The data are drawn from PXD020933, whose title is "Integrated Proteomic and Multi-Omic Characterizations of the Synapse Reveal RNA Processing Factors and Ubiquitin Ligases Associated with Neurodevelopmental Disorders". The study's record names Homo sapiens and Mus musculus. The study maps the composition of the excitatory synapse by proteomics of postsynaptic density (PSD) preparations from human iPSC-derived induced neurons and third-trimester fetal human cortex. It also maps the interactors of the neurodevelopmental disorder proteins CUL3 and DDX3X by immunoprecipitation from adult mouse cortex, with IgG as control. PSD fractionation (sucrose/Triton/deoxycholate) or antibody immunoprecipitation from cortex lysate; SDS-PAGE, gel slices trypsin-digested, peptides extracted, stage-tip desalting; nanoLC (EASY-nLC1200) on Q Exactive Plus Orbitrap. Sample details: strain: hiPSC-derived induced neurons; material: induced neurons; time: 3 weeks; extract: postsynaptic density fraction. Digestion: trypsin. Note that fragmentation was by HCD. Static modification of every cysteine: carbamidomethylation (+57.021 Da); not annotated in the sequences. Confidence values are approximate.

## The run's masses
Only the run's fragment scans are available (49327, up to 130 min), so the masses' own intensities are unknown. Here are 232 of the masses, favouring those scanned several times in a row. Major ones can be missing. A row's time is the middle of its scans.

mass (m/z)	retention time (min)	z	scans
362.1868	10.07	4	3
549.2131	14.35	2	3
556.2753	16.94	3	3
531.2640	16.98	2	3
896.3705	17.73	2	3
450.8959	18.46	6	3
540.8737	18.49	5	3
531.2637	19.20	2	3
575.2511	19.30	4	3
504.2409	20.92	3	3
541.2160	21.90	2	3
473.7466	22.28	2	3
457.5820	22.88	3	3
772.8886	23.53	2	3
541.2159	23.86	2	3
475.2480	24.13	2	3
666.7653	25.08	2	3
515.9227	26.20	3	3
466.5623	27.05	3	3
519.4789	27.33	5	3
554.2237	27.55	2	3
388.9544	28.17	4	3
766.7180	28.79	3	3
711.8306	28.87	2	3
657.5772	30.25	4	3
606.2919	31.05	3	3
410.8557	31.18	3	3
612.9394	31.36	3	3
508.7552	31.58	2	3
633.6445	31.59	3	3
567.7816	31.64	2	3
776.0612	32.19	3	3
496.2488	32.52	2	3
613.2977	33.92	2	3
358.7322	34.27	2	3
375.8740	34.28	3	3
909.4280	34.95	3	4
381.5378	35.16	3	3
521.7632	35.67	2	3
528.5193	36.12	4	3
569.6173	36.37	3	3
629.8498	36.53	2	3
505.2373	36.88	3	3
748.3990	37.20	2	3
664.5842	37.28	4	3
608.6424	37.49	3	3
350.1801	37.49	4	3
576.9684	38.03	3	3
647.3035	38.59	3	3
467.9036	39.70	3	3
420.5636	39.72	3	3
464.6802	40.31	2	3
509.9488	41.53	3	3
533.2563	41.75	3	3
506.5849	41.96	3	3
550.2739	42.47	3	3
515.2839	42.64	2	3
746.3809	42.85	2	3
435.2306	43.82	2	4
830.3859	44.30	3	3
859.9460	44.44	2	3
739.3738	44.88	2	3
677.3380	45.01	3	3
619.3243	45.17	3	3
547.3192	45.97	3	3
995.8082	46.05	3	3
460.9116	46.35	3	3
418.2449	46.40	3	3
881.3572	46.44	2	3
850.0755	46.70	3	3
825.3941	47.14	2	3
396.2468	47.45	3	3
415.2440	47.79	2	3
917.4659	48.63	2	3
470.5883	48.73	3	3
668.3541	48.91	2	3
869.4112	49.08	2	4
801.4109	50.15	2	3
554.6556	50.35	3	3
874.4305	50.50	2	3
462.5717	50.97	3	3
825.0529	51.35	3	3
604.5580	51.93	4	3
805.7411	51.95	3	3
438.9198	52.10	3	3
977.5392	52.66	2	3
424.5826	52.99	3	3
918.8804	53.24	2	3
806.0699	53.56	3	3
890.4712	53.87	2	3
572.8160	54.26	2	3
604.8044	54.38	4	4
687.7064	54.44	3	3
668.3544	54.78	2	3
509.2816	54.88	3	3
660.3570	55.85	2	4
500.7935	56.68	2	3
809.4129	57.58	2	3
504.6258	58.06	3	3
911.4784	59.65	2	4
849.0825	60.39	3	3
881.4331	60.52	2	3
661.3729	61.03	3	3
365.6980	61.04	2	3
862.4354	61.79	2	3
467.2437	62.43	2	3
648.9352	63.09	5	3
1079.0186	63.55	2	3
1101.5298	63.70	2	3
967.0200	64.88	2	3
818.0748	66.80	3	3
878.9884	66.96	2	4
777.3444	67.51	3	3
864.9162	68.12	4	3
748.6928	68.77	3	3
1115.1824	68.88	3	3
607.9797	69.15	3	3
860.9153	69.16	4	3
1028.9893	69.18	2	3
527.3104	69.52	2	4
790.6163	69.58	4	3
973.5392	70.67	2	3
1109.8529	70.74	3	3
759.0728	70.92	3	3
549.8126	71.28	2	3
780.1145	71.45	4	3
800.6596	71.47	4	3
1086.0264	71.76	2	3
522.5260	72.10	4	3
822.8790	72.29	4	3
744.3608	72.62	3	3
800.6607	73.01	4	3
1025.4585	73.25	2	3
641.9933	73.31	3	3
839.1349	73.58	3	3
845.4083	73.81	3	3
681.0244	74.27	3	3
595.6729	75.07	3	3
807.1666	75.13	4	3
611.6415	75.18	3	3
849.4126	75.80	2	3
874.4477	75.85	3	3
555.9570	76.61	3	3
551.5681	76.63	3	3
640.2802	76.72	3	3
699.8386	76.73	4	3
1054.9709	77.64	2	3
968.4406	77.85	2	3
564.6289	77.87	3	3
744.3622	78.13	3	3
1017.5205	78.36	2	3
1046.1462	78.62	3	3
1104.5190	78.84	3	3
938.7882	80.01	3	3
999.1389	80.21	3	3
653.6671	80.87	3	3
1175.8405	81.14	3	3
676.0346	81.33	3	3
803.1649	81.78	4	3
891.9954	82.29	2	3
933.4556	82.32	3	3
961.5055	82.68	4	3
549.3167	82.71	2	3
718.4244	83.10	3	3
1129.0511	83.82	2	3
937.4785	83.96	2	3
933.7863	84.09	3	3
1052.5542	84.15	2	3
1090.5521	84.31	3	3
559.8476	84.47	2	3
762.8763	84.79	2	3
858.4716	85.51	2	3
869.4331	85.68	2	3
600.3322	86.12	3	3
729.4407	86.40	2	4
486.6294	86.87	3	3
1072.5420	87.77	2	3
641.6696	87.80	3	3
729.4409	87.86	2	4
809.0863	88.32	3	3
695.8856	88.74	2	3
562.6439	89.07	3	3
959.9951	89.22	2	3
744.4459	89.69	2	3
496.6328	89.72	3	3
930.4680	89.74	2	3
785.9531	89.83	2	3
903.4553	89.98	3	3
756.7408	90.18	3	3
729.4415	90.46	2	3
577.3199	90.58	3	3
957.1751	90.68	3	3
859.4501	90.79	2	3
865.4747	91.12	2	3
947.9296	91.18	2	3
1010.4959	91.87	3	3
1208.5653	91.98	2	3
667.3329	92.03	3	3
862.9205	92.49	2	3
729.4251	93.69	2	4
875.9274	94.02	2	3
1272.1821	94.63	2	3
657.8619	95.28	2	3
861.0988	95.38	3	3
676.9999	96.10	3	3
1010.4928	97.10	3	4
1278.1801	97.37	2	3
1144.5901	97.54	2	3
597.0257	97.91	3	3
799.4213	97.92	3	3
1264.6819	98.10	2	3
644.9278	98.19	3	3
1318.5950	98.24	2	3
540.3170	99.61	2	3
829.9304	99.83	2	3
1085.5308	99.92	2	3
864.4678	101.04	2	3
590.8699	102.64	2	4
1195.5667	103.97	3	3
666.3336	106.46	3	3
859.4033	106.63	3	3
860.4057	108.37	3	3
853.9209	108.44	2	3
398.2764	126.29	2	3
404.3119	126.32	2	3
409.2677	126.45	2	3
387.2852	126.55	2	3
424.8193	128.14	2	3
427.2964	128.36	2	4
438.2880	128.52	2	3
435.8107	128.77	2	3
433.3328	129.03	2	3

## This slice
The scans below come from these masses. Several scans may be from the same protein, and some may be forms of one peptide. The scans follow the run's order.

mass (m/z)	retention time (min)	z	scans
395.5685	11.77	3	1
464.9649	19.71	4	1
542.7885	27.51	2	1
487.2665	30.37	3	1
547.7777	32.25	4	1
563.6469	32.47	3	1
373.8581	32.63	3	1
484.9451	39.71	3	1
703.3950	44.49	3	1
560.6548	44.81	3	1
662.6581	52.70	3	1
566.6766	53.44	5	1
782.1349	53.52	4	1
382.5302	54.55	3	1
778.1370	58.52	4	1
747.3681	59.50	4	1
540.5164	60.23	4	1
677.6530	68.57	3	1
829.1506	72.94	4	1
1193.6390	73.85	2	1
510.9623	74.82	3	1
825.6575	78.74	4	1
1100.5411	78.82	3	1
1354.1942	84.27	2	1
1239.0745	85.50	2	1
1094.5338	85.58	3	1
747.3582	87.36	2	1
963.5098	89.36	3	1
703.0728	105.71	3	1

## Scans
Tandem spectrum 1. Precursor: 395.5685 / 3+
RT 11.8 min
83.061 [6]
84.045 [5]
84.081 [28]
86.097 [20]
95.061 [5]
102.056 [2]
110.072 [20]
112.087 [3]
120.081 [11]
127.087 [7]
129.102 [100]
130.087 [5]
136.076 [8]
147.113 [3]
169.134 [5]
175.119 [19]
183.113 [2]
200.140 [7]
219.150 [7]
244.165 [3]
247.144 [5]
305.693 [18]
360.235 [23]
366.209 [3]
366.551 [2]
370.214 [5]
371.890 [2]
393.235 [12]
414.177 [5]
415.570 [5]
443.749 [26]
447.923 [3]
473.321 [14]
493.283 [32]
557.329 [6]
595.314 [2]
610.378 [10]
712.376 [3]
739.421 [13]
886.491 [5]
Labelled peaks: imm. E-H2O 84.05; imm. K-NH3 84.08; imm. L/I 86.10; imm. E 102.06; imm. H 110.07; imm. R-NH3 112.09; imm. F 120.08; y1 175.12; b2-NH3 183.11; b2 200.14; internal VF-CO 219.15; internal VF 247.14; y5++ 305.69; y3 360.24; y6++ 370.21; y9+++ 371.89; internal FEH 414.18; y7++ 443.75; y4 473.32; y8++ 493.28; y9++ 557.33; y5 610.38; b6 712.38; y6 739.42; y7 886.49
Peptide candidates:
* AKVFEHIGKR, 0.99

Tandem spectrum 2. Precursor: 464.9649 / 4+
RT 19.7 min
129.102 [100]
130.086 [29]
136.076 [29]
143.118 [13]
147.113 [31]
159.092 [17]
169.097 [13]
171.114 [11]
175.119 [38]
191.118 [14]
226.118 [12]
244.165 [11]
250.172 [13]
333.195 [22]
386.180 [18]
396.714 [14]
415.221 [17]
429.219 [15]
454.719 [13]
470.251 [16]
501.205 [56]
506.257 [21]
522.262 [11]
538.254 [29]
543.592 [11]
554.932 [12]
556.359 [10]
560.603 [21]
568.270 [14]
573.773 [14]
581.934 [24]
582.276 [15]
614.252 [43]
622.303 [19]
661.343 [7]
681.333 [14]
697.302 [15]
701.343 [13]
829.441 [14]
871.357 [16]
Labelled peaks: y1-H2O 129.10; y1-NH3 130.09; y1 147.11; imm. W 159.09; y2 333.20; internal DNR 386.18; y3 470.25; internal DNRD 501.21; y8-CH4SO++ 506.26; y8++ 538.25; y13+++ 543.59; y9++ 573.77; y14+++ 581.93; b5 614.25; y10++ 622.30
Peptide candidates:
* (+42.01)-ADNRDPASDQM(+15.99)KHWK, 0.99

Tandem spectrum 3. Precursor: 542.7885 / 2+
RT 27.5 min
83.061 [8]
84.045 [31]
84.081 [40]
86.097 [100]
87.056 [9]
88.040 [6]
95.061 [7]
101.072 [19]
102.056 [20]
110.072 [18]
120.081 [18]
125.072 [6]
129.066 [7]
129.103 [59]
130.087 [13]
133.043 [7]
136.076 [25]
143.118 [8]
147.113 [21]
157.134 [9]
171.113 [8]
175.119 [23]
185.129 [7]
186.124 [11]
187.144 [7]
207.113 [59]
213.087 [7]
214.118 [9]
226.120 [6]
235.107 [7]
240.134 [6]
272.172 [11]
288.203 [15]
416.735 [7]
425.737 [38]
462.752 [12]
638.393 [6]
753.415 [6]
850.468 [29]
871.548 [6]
Labelled peaks: imm. K-NH3 84.08; imm. D 88.04; imm. F 120.08; y1-H2O 129.10; y1-NH3 130.09; imm. Y 136.08; y1 147.11; a2 207.11; b2 235.11; y7-H2O++ 416.74; y7++ 425.74; y5 638.39; y6 753.42; y7 850.47
Peptide candidates:
* SFPDTVYKK, 0.99

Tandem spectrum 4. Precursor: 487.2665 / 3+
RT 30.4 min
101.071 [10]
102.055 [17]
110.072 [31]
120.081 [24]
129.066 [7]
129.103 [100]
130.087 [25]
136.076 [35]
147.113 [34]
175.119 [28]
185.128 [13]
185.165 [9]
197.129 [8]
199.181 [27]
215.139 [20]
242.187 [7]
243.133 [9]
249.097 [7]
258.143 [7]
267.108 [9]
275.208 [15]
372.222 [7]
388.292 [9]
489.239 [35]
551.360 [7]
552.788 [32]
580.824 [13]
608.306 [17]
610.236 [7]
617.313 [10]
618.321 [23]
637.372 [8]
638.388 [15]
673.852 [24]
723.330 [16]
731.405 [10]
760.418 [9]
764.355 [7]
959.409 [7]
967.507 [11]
Labelled peaks: imm. E 102.06; imm. H 110.07; y1-H2O 129.10; y1-NH3 130.09; imm. Y 136.08; y1 147.11; a2 199.18; internal LE-CO 215.14; internal LK 242.19; internal LE 243.13; internal EH-H2O 249.10; internal EH 267.11; y2 275.21; y3 388.29; y4 551.36; y9++ 552.79; b5 608.31; y10++ 617.31; y5 638.39; y11++ 673.85; b6 723.33; y8 967.51
Peptide candidates:
* ILEHDDVSYLKK, 0.99

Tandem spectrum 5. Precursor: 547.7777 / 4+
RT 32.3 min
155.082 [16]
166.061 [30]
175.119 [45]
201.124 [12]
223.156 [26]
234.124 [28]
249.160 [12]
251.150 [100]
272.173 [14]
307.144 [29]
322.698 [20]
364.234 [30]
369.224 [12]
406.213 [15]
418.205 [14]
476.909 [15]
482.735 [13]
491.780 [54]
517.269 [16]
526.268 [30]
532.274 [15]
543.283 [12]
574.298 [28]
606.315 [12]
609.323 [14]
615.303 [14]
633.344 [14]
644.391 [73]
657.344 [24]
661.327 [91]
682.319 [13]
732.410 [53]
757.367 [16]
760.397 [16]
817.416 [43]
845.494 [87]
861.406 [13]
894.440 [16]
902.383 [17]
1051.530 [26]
Labelled peaks: b2-CH4SO 155.08; y1 175.12; y3 418.21; b13+++ 476.91; y4 517.27; y10++ 526.27; y5 574.30; y18+++ 657.34; y6 661.33; y7 760.40; y8 817.42; y10 1051.53
Peptide candidates:
* AM(+15.99)GKEDFTKIPHGVSGVQDR, 0.90

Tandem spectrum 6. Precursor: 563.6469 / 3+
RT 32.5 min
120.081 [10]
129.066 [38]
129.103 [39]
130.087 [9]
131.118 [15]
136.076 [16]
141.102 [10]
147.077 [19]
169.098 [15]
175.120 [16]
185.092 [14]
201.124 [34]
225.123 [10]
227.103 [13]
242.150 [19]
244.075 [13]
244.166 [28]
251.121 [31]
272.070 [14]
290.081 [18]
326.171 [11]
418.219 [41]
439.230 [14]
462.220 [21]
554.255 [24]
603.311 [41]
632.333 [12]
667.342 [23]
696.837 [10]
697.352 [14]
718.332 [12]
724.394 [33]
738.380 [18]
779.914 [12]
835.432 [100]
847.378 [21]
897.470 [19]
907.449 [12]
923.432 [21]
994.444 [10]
Labelled peaks: y1-H2O 129.10; y1-NH3 130.09; imm. Y 136.08; b2-NH3 225.12; b2 242.15; y2 244.17; y10++ 632.33; y12++ 724.39; y13-NH3++ 779.91; y7 907.45
Peptide candidates:
* IQALLDKYNEEKPK, 0.90

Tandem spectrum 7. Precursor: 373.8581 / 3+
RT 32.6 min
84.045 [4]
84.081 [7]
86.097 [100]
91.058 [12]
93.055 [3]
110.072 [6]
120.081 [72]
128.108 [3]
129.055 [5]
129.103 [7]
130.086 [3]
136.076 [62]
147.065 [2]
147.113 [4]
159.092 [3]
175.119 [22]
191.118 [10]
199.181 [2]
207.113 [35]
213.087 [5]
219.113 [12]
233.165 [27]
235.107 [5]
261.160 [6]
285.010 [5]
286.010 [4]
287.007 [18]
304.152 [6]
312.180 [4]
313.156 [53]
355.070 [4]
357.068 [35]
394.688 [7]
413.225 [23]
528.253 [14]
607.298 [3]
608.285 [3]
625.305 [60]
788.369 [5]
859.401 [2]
Labelled peaks: imm. L/I 86.10; imm. H 110.07; imm. F 120.08; imm. Y 136.08; y1 175.12; internal FA-CO 191.12; internal AY-CO 207.11; internal PD 213.09; internal FA 219.11; a2 233.17; internal AY 235.11; b2 261.16; y5-H2O++ 304.15; y2 312.18; y5++ 313.16; y6++ 394.69; y3 413.23; y4 528.25; y5-H2O 607.30; y5-NH3 608.29; y5 625.31; y6 788.37; y7 859.40
Peptide candidates:
* LFAYPDTHR, 0.99

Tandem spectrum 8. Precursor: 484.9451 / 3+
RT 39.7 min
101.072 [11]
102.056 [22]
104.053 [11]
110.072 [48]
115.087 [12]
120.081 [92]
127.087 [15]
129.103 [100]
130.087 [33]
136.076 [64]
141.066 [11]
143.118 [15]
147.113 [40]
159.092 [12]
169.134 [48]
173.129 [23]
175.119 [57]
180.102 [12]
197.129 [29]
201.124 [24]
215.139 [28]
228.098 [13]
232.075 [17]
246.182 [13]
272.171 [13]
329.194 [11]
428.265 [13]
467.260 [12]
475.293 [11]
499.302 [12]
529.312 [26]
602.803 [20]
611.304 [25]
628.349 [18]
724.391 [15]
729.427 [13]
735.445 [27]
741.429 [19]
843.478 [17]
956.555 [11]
Labelled peaks: a2 169.13; y1 175.12; b2 197.13; y2 272.17; y3 329.19; y4 428.27; y5 529.31; y7 729.43; y8 843.48; y9 956.56
Peptide candidates:
* PVGDKLNSLTVGPR, 0.99

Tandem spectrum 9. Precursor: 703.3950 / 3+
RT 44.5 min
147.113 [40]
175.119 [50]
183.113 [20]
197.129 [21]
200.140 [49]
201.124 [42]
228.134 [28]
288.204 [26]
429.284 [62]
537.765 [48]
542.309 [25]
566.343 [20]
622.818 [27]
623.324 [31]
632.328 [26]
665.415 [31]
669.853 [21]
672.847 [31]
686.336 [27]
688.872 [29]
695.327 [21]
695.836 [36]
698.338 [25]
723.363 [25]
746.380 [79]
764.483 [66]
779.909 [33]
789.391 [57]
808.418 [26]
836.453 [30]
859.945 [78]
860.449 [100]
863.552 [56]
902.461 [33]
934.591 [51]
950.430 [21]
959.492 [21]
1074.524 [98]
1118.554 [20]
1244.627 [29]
Labelled peaks: y1 147.11; y4 429.28; b10++ 537.77; y5 566.34; b12++ 622.82; b12++ isotope 623.32; y6 665.42; y7 764.48; b7 789.39; y8 863.55; y9 934.59; b9 959.49; b10 1074.52; b12 1244.63
Peptide candidates:
* GVDRTPYLGDVAVVVHPGKK with an M+1 precursor, 0.99

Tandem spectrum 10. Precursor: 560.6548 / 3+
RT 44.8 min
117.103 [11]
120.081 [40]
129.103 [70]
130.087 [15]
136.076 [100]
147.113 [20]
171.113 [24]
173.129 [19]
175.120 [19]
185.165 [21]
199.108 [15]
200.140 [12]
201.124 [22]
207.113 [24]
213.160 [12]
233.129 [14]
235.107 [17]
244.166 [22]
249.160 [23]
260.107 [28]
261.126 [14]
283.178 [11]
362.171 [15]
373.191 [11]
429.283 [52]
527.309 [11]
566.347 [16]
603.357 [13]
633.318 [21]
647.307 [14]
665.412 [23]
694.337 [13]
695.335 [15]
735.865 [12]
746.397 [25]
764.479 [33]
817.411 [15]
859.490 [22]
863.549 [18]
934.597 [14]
Labelled peaks: y1-H2O 129.10; y1-NH3 130.09; imm. Y 136.08; y1 147.11; a2 171.11; b2 199.11; internal PY-CO 233.13; internal PY 261.13; internal PGK 283.18; b3 362.17; y4 429.28; y5 566.35; y12++ 603.36; b6 647.31; y6 665.41; y7 764.48; b8 817.41; y8 863.55
Peptide candidates:
* TPYLGDVAVVVHPGKK, 0.99

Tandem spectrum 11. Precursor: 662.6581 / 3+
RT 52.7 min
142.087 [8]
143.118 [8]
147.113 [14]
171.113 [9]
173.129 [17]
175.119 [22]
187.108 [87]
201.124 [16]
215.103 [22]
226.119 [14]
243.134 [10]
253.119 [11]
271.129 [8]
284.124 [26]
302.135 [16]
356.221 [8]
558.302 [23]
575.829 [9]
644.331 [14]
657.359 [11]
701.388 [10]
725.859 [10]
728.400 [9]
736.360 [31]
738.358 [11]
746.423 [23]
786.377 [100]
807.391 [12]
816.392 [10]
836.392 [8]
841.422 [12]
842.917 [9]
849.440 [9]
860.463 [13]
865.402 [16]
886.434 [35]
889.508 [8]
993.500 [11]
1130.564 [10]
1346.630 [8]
Labelled peaks: internal SL-CO 173.13; y1 175.12; a2 187.11; internal SL 201.12; b2 215.10; internal PQ 226.12; b3-H2O 284.12; b3 302.14; y5 736.36; y12++ 786.38; y13++ 842.92; y6 865.40; y14++ 886.43; y7 993.50; y8 1130.56; y10 1346.63
Peptide candidates:
* DVSLPQSEHKEPWFMR, 0.99

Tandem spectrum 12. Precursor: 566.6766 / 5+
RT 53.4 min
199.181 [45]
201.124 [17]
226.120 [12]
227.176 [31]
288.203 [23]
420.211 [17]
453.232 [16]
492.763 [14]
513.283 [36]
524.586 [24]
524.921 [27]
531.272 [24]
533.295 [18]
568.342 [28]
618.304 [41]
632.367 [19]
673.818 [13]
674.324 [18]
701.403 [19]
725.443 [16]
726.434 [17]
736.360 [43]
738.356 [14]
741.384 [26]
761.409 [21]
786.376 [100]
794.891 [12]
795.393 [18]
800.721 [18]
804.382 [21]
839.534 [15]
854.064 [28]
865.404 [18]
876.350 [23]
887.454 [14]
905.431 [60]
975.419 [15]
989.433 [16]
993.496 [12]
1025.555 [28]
Compared with scan 11, this peptide measures about 843.39 Da heavier. Recurring here: that scan's y5, y6, y7 and y12++.
Labelled peaks: y3 453.23; y12+++ 524.59; y12+++ isotope 524.92; y10++ 673.82; y10++ isotope 674.32; y5 736.36; y12++ 786.38; y19+++ 800.72; y20+++ 854.06; y6 865.40; y7 993.50
Peptide candidates:
* GLVCEERDVSLPQSEHKEPWFMR, 0.90
Likely interfering peptide: LITWSPVCR (2+), giving b2 227.18; y4 531.27; y5 618.30; y6 804.38; y7 905.43

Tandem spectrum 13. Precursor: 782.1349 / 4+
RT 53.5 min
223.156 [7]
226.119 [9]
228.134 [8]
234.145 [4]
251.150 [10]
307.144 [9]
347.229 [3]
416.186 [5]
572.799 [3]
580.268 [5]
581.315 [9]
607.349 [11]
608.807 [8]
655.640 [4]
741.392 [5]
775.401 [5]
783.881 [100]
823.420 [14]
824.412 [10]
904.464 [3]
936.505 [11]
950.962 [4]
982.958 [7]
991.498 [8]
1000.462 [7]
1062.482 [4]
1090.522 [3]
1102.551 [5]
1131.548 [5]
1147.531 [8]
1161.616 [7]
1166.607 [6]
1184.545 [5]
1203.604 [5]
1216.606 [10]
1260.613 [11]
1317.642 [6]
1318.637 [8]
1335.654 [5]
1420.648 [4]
Labelled peaks: a2 223.16; y2 234.15; b2 251.15; y3 347.23; y10-NH3++ 572.80; y10++ 581.32; y5 607.35; b17+++ 655.64; y7 823.42; y8 936.51; b17++ 982.96; y10 1161.62
Peptide candidates:
* HLANATTDLM(+15.99)KLDHEEEPQLSEPYLSK, 0.90

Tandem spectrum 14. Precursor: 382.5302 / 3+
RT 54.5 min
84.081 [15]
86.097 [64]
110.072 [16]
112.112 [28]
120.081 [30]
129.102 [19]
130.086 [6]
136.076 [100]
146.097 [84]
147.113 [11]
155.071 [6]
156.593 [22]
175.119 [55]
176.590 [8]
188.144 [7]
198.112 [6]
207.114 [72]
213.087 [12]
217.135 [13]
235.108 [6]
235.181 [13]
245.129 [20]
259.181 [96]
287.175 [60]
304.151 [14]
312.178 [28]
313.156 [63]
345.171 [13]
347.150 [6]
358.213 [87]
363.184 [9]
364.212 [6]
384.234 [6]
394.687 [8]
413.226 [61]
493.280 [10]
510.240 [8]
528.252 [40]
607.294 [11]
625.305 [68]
Relative to scan 7, the neutral mass is about 26.02 Da heavier. The peaks in common include that scan's y1, y2, y3, y4, y5, y5++ and y6++. Shifted by that mass: that scan's b2 to 287.18.
Labelled peaks: imm. L/I 86.10; imm. H 110.07; a1 112.11; imm. F 120.08; imm. Y 136.08; y2++ 156.59; y1 175.12; y3-H2O++ 198.11; y3++ 207.11; internal PD 213.09; internal AY 235.11; a2 259.18; b2 287.18; y5-H2O++ 304.15; y2 312.18; y5++ 313.16; b3 358.21; y6++ 394.69; y3 413.23; y4-H2O 510.24; y4 528.25; y5-H2O 607.29; y5 625.31
Peptide candidates:
* (+26.02)-LFAYPDTHR, 0.90

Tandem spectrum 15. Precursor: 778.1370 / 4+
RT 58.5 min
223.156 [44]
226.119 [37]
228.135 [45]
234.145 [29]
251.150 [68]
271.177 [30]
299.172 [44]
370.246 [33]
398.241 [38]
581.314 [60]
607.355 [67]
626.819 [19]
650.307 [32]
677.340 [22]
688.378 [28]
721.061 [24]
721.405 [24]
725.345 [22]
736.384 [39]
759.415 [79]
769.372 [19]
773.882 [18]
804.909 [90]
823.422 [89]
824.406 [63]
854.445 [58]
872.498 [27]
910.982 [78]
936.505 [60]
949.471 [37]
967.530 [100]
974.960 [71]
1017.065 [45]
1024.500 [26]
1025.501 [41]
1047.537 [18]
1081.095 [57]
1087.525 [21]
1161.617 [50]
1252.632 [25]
Compared with scan 13, this peptide measures about 15.99 Da lighter. Shared peaks include scan 13's b2, y2, y5, y7, y8, y10 and y10++. Moved by the same mass, divided by the ion's charge: that scan's b17++ to 974.96, b17+++ to 650.31.
Labelled peaks: a2 223.16; internal PQ 226.12; y2 234.15; b2 251.15; y10++ 581.31; y5 607.36; b17+++ 650.31; b19+++ 725.35; y6 736.38; prec-NH3++++ 773.88; y7 823.42; y8 936.51; b17++ 974.96; y9-NH3 1047.54; b19++ 1087.53; y10 1161.62
Peptide candidates:
* HLANATTDLMKLDHEEEPQLSEPYLSK, 0.90
Likely interfering peptide: GLGAVILVHAENGDLIAQEQKR (3+), giving b3 228.14; b4 299.17; b5 398.24; y5 688.38; y6 759.42; y7 872.50

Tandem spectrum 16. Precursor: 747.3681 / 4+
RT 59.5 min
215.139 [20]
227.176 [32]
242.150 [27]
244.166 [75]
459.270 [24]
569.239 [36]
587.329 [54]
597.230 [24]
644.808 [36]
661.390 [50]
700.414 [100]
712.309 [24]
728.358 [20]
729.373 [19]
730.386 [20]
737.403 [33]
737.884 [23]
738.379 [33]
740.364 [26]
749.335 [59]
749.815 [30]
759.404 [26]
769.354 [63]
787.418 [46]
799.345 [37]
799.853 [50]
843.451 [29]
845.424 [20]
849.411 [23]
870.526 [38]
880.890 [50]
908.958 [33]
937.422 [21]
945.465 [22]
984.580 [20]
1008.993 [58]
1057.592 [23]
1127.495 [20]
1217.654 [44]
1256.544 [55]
Labelled peaks: y4 459.27; y5 587.33; y6 700.41; b14++ 749.82; b15++ 799.35; b15++ isotope 799.85; y22+++ 849.41; y8 870.53; b16++ 880.89; b17++ 937.42; y9 984.58
Peptide candidates:
* GGKVVNDDCTHEADVYIENGIIQQVGR, 0.90

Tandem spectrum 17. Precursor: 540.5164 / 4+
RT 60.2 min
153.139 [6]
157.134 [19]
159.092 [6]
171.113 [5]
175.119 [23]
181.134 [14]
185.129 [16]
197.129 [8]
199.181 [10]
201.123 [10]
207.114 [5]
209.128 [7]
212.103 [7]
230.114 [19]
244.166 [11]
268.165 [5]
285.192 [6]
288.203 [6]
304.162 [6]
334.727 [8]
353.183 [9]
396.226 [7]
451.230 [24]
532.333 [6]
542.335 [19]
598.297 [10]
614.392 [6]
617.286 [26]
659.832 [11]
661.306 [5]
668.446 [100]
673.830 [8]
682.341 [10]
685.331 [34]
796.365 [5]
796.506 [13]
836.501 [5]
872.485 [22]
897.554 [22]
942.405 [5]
Labelled peaks: imm. W 159.09; y1 175.12; y2 304.16; y3 451.23; y4 598.30; b10++ 617.29; b11++ 673.83; y11-NH3++ 682.34; y5 685.33; y6-NH3 796.37
Peptide candidates:
* KYWEDGSRPNLQSFFER, 0.90

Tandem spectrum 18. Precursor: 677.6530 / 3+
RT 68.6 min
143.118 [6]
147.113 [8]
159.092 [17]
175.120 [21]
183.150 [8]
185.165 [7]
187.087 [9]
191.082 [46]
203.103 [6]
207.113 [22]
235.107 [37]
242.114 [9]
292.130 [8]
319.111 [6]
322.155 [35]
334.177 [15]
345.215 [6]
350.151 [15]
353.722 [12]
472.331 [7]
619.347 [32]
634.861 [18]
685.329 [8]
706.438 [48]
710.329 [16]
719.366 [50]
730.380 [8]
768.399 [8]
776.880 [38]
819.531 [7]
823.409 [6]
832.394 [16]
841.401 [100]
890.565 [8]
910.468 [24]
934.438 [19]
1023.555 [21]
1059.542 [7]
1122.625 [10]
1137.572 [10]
Labelled peaks: imm. W 159.09; y1 175.12; internal SF-CO 207.11; internal SF 235.11; a2 322.16; b2 350.15; y5 685.33; y12++ 719.37; y13++ 776.88; y14-H2O++ 832.39; y14++ 841.40; y15++ 934.44; y9 1137.57
Peptide candidates:
* YWEDGSRPNLQSFFER, 0.90

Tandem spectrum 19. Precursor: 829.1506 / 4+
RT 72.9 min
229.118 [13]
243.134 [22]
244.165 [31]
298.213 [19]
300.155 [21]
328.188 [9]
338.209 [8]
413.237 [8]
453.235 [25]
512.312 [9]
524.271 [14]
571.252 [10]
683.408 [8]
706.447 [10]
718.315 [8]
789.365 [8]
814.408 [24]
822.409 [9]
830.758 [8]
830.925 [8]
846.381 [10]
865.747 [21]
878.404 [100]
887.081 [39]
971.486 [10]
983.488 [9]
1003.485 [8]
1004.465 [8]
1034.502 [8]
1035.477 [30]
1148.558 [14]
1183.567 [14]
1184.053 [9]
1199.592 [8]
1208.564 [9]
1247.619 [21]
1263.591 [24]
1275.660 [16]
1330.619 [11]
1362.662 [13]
Labelled peaks: b2 243.13; y2 244.17; internal LDA 300.16; b3-H2O 338.21; internal LLDA 413.24; b4-H2O 453.24; b5-H2O 524.27; y23+++ 887.08; y11 1247.62
Peptide candidates:
* ELLDALPM(+15.99)DAYTHGCILHPELTTDSM(+15.99)IPK, 0.60

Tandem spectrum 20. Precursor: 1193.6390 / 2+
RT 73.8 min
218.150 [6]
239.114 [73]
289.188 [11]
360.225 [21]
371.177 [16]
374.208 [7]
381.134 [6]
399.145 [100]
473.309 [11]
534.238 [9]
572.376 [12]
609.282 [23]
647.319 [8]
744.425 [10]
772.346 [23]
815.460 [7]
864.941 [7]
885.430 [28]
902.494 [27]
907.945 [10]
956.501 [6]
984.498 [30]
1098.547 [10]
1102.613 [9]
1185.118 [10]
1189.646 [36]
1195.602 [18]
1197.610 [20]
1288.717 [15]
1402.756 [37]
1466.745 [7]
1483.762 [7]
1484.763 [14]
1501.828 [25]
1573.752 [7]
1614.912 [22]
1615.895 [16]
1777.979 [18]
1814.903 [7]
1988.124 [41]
Labelled peaks: y2 218.15; b2 239.11; y3 289.19; y4 360.23; internal CPI 371.18; internal PIY 374.21; b3-H2O 381.13; b3 399.15; y5 473.31; internal CPIY 534.24; y6 572.38; b5 609.28; y8 744.43; b6 772.35; y9 815.46; b7 885.43; y10 902.49; b17++ 907.95; a8 956.50; b8 984.50; b9 1098.55; y12 1102.61; prec-NH3++ 1185.12; y13 1189.65; b10 1197.61; y14 1288.72; y15 1402.76; b13-H2O 1466.75; b13 1484.76; y16 1501.83; y17 1614.91; y18 1777.98; y20 1988.12
Peptide candidates:
* THCPIYLVNVSSISAGDVIAAAK, 0.90

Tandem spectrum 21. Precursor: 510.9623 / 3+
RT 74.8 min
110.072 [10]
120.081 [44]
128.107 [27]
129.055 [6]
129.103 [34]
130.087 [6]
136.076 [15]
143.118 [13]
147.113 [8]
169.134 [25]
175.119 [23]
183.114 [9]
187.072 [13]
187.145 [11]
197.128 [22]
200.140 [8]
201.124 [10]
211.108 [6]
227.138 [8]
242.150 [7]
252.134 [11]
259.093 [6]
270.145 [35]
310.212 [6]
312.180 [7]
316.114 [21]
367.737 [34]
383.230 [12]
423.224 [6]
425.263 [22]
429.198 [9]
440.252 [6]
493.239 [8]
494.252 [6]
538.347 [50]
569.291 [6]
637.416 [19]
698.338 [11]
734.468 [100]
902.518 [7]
Labelled peaks: imm. H 110.07; a1 128.11; internal VP-CO 169.13; y1 175.12; internal GE 187.07; internal VP 197.13; a2 242.15; b2-H2O 252.13; internal EE 259.09; b2 270.15; internal PVI 310.21; y2 312.18; internal GEE 316.11; y6++ 367.74; b3 383.23; b4-NH3 423.22; y3 425.26; internal LGEE 429.20; b4 440.25; y4 538.35; b5 569.29; y5 637.42; b6 698.34; y6 734.47
Peptide candidates:
* (+42.01)-LNLGEEVPVIIHR, 0.90

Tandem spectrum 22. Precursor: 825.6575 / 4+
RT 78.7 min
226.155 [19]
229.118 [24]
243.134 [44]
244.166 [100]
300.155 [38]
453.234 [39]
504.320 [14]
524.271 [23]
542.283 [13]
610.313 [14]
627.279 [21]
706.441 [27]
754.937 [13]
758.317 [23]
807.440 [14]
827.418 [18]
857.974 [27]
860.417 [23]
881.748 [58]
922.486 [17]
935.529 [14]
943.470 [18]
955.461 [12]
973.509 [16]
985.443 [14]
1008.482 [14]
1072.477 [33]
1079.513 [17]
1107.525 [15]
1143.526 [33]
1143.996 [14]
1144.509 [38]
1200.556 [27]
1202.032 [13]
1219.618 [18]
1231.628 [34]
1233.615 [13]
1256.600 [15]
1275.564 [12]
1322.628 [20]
Labelled peaks: y2-H2O 226.16; b2 243.13; y2 244.17; internal LDA 300.16; b4-H2O 453.23; b5-H2O 524.27; b5 542.28; y23+++ 881.75; y11 1231.63
Peptide candidates:
* ELLDALPM(+15.99)DAYTHGCILHPELTTDSMIPK with an M+2 precursor, 0.55

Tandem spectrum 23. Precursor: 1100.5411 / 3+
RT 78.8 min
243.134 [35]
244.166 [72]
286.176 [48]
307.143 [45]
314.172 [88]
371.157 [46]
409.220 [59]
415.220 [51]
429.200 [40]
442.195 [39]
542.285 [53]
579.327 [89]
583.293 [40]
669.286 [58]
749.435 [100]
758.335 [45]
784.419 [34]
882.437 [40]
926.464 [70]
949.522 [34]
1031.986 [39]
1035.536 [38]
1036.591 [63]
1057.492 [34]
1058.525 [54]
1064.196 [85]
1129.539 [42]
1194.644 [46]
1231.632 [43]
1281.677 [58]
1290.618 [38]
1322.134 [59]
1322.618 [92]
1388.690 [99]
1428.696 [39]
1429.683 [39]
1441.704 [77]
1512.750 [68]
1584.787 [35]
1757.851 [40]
Labelled peaks: b2 243.13; y2 244.17; b5 542.29; y11 1231.63; y23++ 1322.13; y28++ 1584.79
Peptide candidates:
* ELLDALPM(+15.99)DAYTHGCILHPELTTDSMIPK with an M+2 precursor, 0.60

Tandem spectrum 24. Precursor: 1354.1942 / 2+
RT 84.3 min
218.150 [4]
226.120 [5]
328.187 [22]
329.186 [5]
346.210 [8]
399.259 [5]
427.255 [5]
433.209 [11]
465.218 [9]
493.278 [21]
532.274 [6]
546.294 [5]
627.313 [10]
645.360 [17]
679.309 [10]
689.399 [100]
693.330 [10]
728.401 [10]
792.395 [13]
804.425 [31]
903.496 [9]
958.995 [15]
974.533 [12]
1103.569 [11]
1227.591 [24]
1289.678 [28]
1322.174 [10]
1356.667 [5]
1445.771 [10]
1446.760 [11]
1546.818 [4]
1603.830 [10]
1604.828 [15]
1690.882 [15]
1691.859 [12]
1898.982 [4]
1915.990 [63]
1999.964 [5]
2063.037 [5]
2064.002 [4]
Labelled peaks: y2 218.15; internal PQ 226.12; b3 328.19; y3-NH3 329.19; y3 346.21; a4 399.26; b4 427.26; internal DVFA 433.21; internal VFAM(+15.99) 465.22; y4 493.28; b6 645.36; y6 689.40; b7-CH4SO 728.40; b7 792.40; y7 804.43; y8 903.50; y9 974.53; y10 1103.57; y12 1289.68; y14 1445.77; y15 1546.82; y16 1603.83; b16 1604.83; y17 1690.88; y19-NH3 1898.98; y19 1915.99; y20 2063.04
Peptide candidates:
* VIDVFAM(+15.99)PQSGTGVSVEAVDPVFQAK, 0.99

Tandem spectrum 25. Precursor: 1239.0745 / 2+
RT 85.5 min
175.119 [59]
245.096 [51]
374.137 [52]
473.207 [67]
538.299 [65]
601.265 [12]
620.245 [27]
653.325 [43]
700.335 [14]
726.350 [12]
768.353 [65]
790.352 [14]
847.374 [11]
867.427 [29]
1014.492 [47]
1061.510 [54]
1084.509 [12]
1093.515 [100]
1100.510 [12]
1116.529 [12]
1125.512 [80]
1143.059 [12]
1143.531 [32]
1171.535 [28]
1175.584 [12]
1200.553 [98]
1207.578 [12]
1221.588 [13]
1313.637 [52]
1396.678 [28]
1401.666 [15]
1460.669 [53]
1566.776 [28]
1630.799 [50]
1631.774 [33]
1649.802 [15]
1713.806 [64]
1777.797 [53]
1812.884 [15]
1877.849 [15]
Labelled peaks: y1 175.12; y4 538.30; internal PMEVM(+31.99) 620.25; y5 653.33; y6 768.35; b8 847.37; y7 867.43; y8 1014.49; y19-CH4SO++ 1093.52; b11-CH4SO 1100.51; y19++ 1125.51; y9 1143.53; y10 1200.55; y11 1313.64; y12-CH4SO 1396.68; y12 1460.67; y14-CH4SO 1566.78
Peptide candidates:
* AGVPMEVM(+31.99)GLM(+15.99)LGEFVDDYTVR, 0.65
* AGVPM(+31.99)EVMGLM(+15.99)LGEFVDDYTVR, 0.25
Too few site-determining ions to place the modification firmly.

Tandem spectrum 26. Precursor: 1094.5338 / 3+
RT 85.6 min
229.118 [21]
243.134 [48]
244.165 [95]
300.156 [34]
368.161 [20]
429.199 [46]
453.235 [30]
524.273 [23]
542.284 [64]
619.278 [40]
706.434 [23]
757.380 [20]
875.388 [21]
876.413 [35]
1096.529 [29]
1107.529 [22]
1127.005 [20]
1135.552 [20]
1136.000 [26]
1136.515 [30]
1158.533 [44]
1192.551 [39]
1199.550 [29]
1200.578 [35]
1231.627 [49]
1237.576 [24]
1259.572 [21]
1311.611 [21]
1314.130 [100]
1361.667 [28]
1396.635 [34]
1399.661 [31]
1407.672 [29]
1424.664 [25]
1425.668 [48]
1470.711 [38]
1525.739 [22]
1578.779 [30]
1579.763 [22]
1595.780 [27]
Labelled peaks: b2 243.13; y2 244.17; internal LDA 300.16; b4-H2O 453.24; b5-H2O 524.27; b5 542.28; y11 1231.63; y23++ 1314.13; y24-H2O++ 1361.67; b13 1470.71
Peptide candidates:
* ELLDALPMDAYTHGCILHPELTTDSMIPK, 0.60

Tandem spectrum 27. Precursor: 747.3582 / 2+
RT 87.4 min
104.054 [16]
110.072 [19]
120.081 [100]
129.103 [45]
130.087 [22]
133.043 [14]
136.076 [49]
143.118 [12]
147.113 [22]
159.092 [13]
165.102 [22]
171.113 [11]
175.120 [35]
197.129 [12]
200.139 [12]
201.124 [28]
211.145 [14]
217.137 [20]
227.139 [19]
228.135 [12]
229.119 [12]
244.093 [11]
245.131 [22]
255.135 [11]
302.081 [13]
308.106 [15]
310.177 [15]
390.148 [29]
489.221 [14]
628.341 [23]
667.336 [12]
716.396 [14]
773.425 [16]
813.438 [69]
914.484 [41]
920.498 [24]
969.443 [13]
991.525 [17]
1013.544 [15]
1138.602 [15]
Labelled peaks: imm. M 104.05; imm. F 120.08; y1-H2O 129.10; y1-NH3 130.09; imm. C(cam) 133.04; y1 147.11; y6 716.40; y7 813.44; y8 914.48; y9 1013.54
Peptide candidates:
* (+42.01)-MFCVTPPELETK, 0.90

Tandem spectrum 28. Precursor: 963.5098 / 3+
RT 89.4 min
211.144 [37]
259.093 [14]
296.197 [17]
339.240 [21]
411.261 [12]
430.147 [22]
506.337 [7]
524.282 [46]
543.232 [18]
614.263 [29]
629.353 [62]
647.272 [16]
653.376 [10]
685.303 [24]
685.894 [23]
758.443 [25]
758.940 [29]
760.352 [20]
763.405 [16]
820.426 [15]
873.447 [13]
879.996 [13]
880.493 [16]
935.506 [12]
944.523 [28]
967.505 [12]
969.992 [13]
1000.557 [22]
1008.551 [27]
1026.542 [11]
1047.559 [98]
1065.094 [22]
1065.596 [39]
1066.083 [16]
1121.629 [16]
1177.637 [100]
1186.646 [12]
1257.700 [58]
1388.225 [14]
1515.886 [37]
Labelled peaks: internal PLK 339.24; b5 647.27; y12++ 653.38; y14++ 758.44; y14++ isotope 758.94; b6 760.35; y7 763.41; y8 820.43; b7 873.45; y17++ 880.00; y17++ isotope 880.49; y18-H2O++ 935.51; y18++ 944.52; y9 967.51; y19++ 1008.55; b18-NH3++ 1026.54; y20++ 1065.09; y20++ isotope 1065.60; y21++ 1121.63; y11 1177.64; y25++ 1388.23; y14 1515.89
Peptide candidates:
* IGEW(+31.99)ELIQESGVPLKPLFGPGYTGIR, 0.35

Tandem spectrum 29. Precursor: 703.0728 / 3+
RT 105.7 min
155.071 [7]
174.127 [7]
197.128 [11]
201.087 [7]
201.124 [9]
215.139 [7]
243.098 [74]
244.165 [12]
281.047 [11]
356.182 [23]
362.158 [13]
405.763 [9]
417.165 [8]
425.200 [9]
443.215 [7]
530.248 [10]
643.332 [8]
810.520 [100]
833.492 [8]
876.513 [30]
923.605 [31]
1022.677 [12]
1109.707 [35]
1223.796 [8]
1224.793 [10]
Labelled peaks: internal VP 197.13; internal EA 201.09; internal LS 201.12; internal TI 215.14; b2 243.10; y2 244.17; b3 356.18; y7++ 405.76; internal SEEA 417.17; b4-H2O 425.20; b4 443.22; y7 810.52; y16++ 876.51; y8 923.61; y9 1022.68; y10 1109.71
Peptide candidates:
* (+42.01)-AELSEEALLSVLPTIRVPK, 0.90

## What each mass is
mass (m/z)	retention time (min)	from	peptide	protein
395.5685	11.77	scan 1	AKVFEHIGKR	CAT of Bos taurus, a contaminant
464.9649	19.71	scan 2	(+42.01)-ADNRDPASDQM(+15.99)KHWK	CAT of Bos taurus, a contaminant
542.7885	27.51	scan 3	SFPDTVYKK	DPYSL5
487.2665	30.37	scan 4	ILEHDDVSYLKK	GDAP1L1
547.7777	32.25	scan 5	AM(+15.99)GKEDFTKIPHGVSGVQDR	DPYSL5
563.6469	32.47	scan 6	IQALLDKYNEEKPK	CAT of Bos taurus, a contaminant
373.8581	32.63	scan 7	LFAYPDTHR	CAT of Bos taurus, a contaminant
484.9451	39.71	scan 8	PVGDKLNSLTVGPR	CAT of Bos taurus, a contaminant
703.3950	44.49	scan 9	GVDRTPYLGDVAVVVHPGKK with an M+1 precursor	DPYSL5
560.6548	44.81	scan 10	TPYLGDVAVVVHPGKK	DPYSL5
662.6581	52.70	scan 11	DVSLPQSEHKEPWFMR	GDAP1L1
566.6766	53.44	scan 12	GLVCEERDVSLPQSEHKEPWFMR	GDAP1L1
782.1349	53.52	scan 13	HLANATTDLM(+15.99)KLDHEEEPQLSEPYLSK	GDAP1L1
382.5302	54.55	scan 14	(+26.02)-LFAYPDTHR	CAT of Bos taurus, a contaminant
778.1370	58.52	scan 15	HLANATTDLMKLDHEEEPQLSEPYLSK	GDAP1L1
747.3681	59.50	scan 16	GGKVVNDDCTHEADVYIENGIIQQVGR	DPYSL5
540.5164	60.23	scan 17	KYWEDGSRPNLQSFFER	GDAP1L1
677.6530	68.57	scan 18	YWEDGSRPNLQSFFER	GDAP1L1
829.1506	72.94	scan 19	ELLDALPM(+15.99)DAYTHGCILHPELTTDSM(+15.99)IPK (uncertain)	GDAP1L1, if the peptide is right
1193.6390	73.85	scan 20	THCPIYLVNVSSISAGDVIAAAK	DPYSL5
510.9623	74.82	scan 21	(+42.01)-LNLGEEVPVIIHR	GDAP1L1
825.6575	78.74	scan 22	ELLDALPM(+15.99)DAYTHGCILHPELTTDSMIPK with an M+2 precursor (uncertain)	GDAP1L1, if the peptide is right
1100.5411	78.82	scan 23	ELLDALPM(+15.99)DAYTHGCILHPELTTDSMIPK with an M+2 precursor (uncertain)	GDAP1L1, if the peptide is right
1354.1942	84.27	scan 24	VIDVFAM(+15.99)PQSGTGVSVEAVDPVFQAK	PSMD14
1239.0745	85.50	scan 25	AGVPMEVM(+31.99)GLM(+15.99)LGEFVDDYTVR (site uncertain)	PSMD14
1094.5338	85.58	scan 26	ELLDALPMDAYTHGCILHPELTTDSMIPK (uncertain)	GDAP1L1, if the peptide is right
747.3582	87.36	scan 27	(+42.01)-MFCVTPPELETK	PRPSAP2
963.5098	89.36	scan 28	IGEW(+31.99)ELIQESGVPLKPLFGPGYTGIR (only a guess)	USP5, if the peptide is right
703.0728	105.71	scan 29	(+42.01)-AELSEEALLSVLPTIRVPK	USP5

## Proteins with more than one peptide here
- Scans 1, 2, 6, 7, 8 and 14: 5 peptides of Catalase (CAT, P00432, Bos taurus), a common contaminant. These scans cover residues 2-16, 34-47, 97-106, 355-363 and 493-506 of its 527 residues.
- Scans 3, 5, 9, 10, 16 and 20: 6 peptides of Dihydropyrimidinase-related protein 5 (DPYSL5, Q9BPU6). These scans cover residues 14-40, 239-261, 335-354, 466-474 and 486-505 of its 564 residues.
- Scans 4, 11, 12, 13, 15, 17, 18 and 21: 7 peptides of Ganglioside-induced differentiation-associated protein 1-like 1 (GDAP1L1, Q96MZ0). These scans cover residues 69-104, 184-210, 218-229 and 288-304 of its 367 residues. Scans 19, 22, 23 and 26 may belong here too.
- Scans 24 and 25: 2 peptides of 26S proteasome non-ATPase regulatory subunit 14 (PSMD14, O00487). These scans cover residues 47-94 of its 310 residues.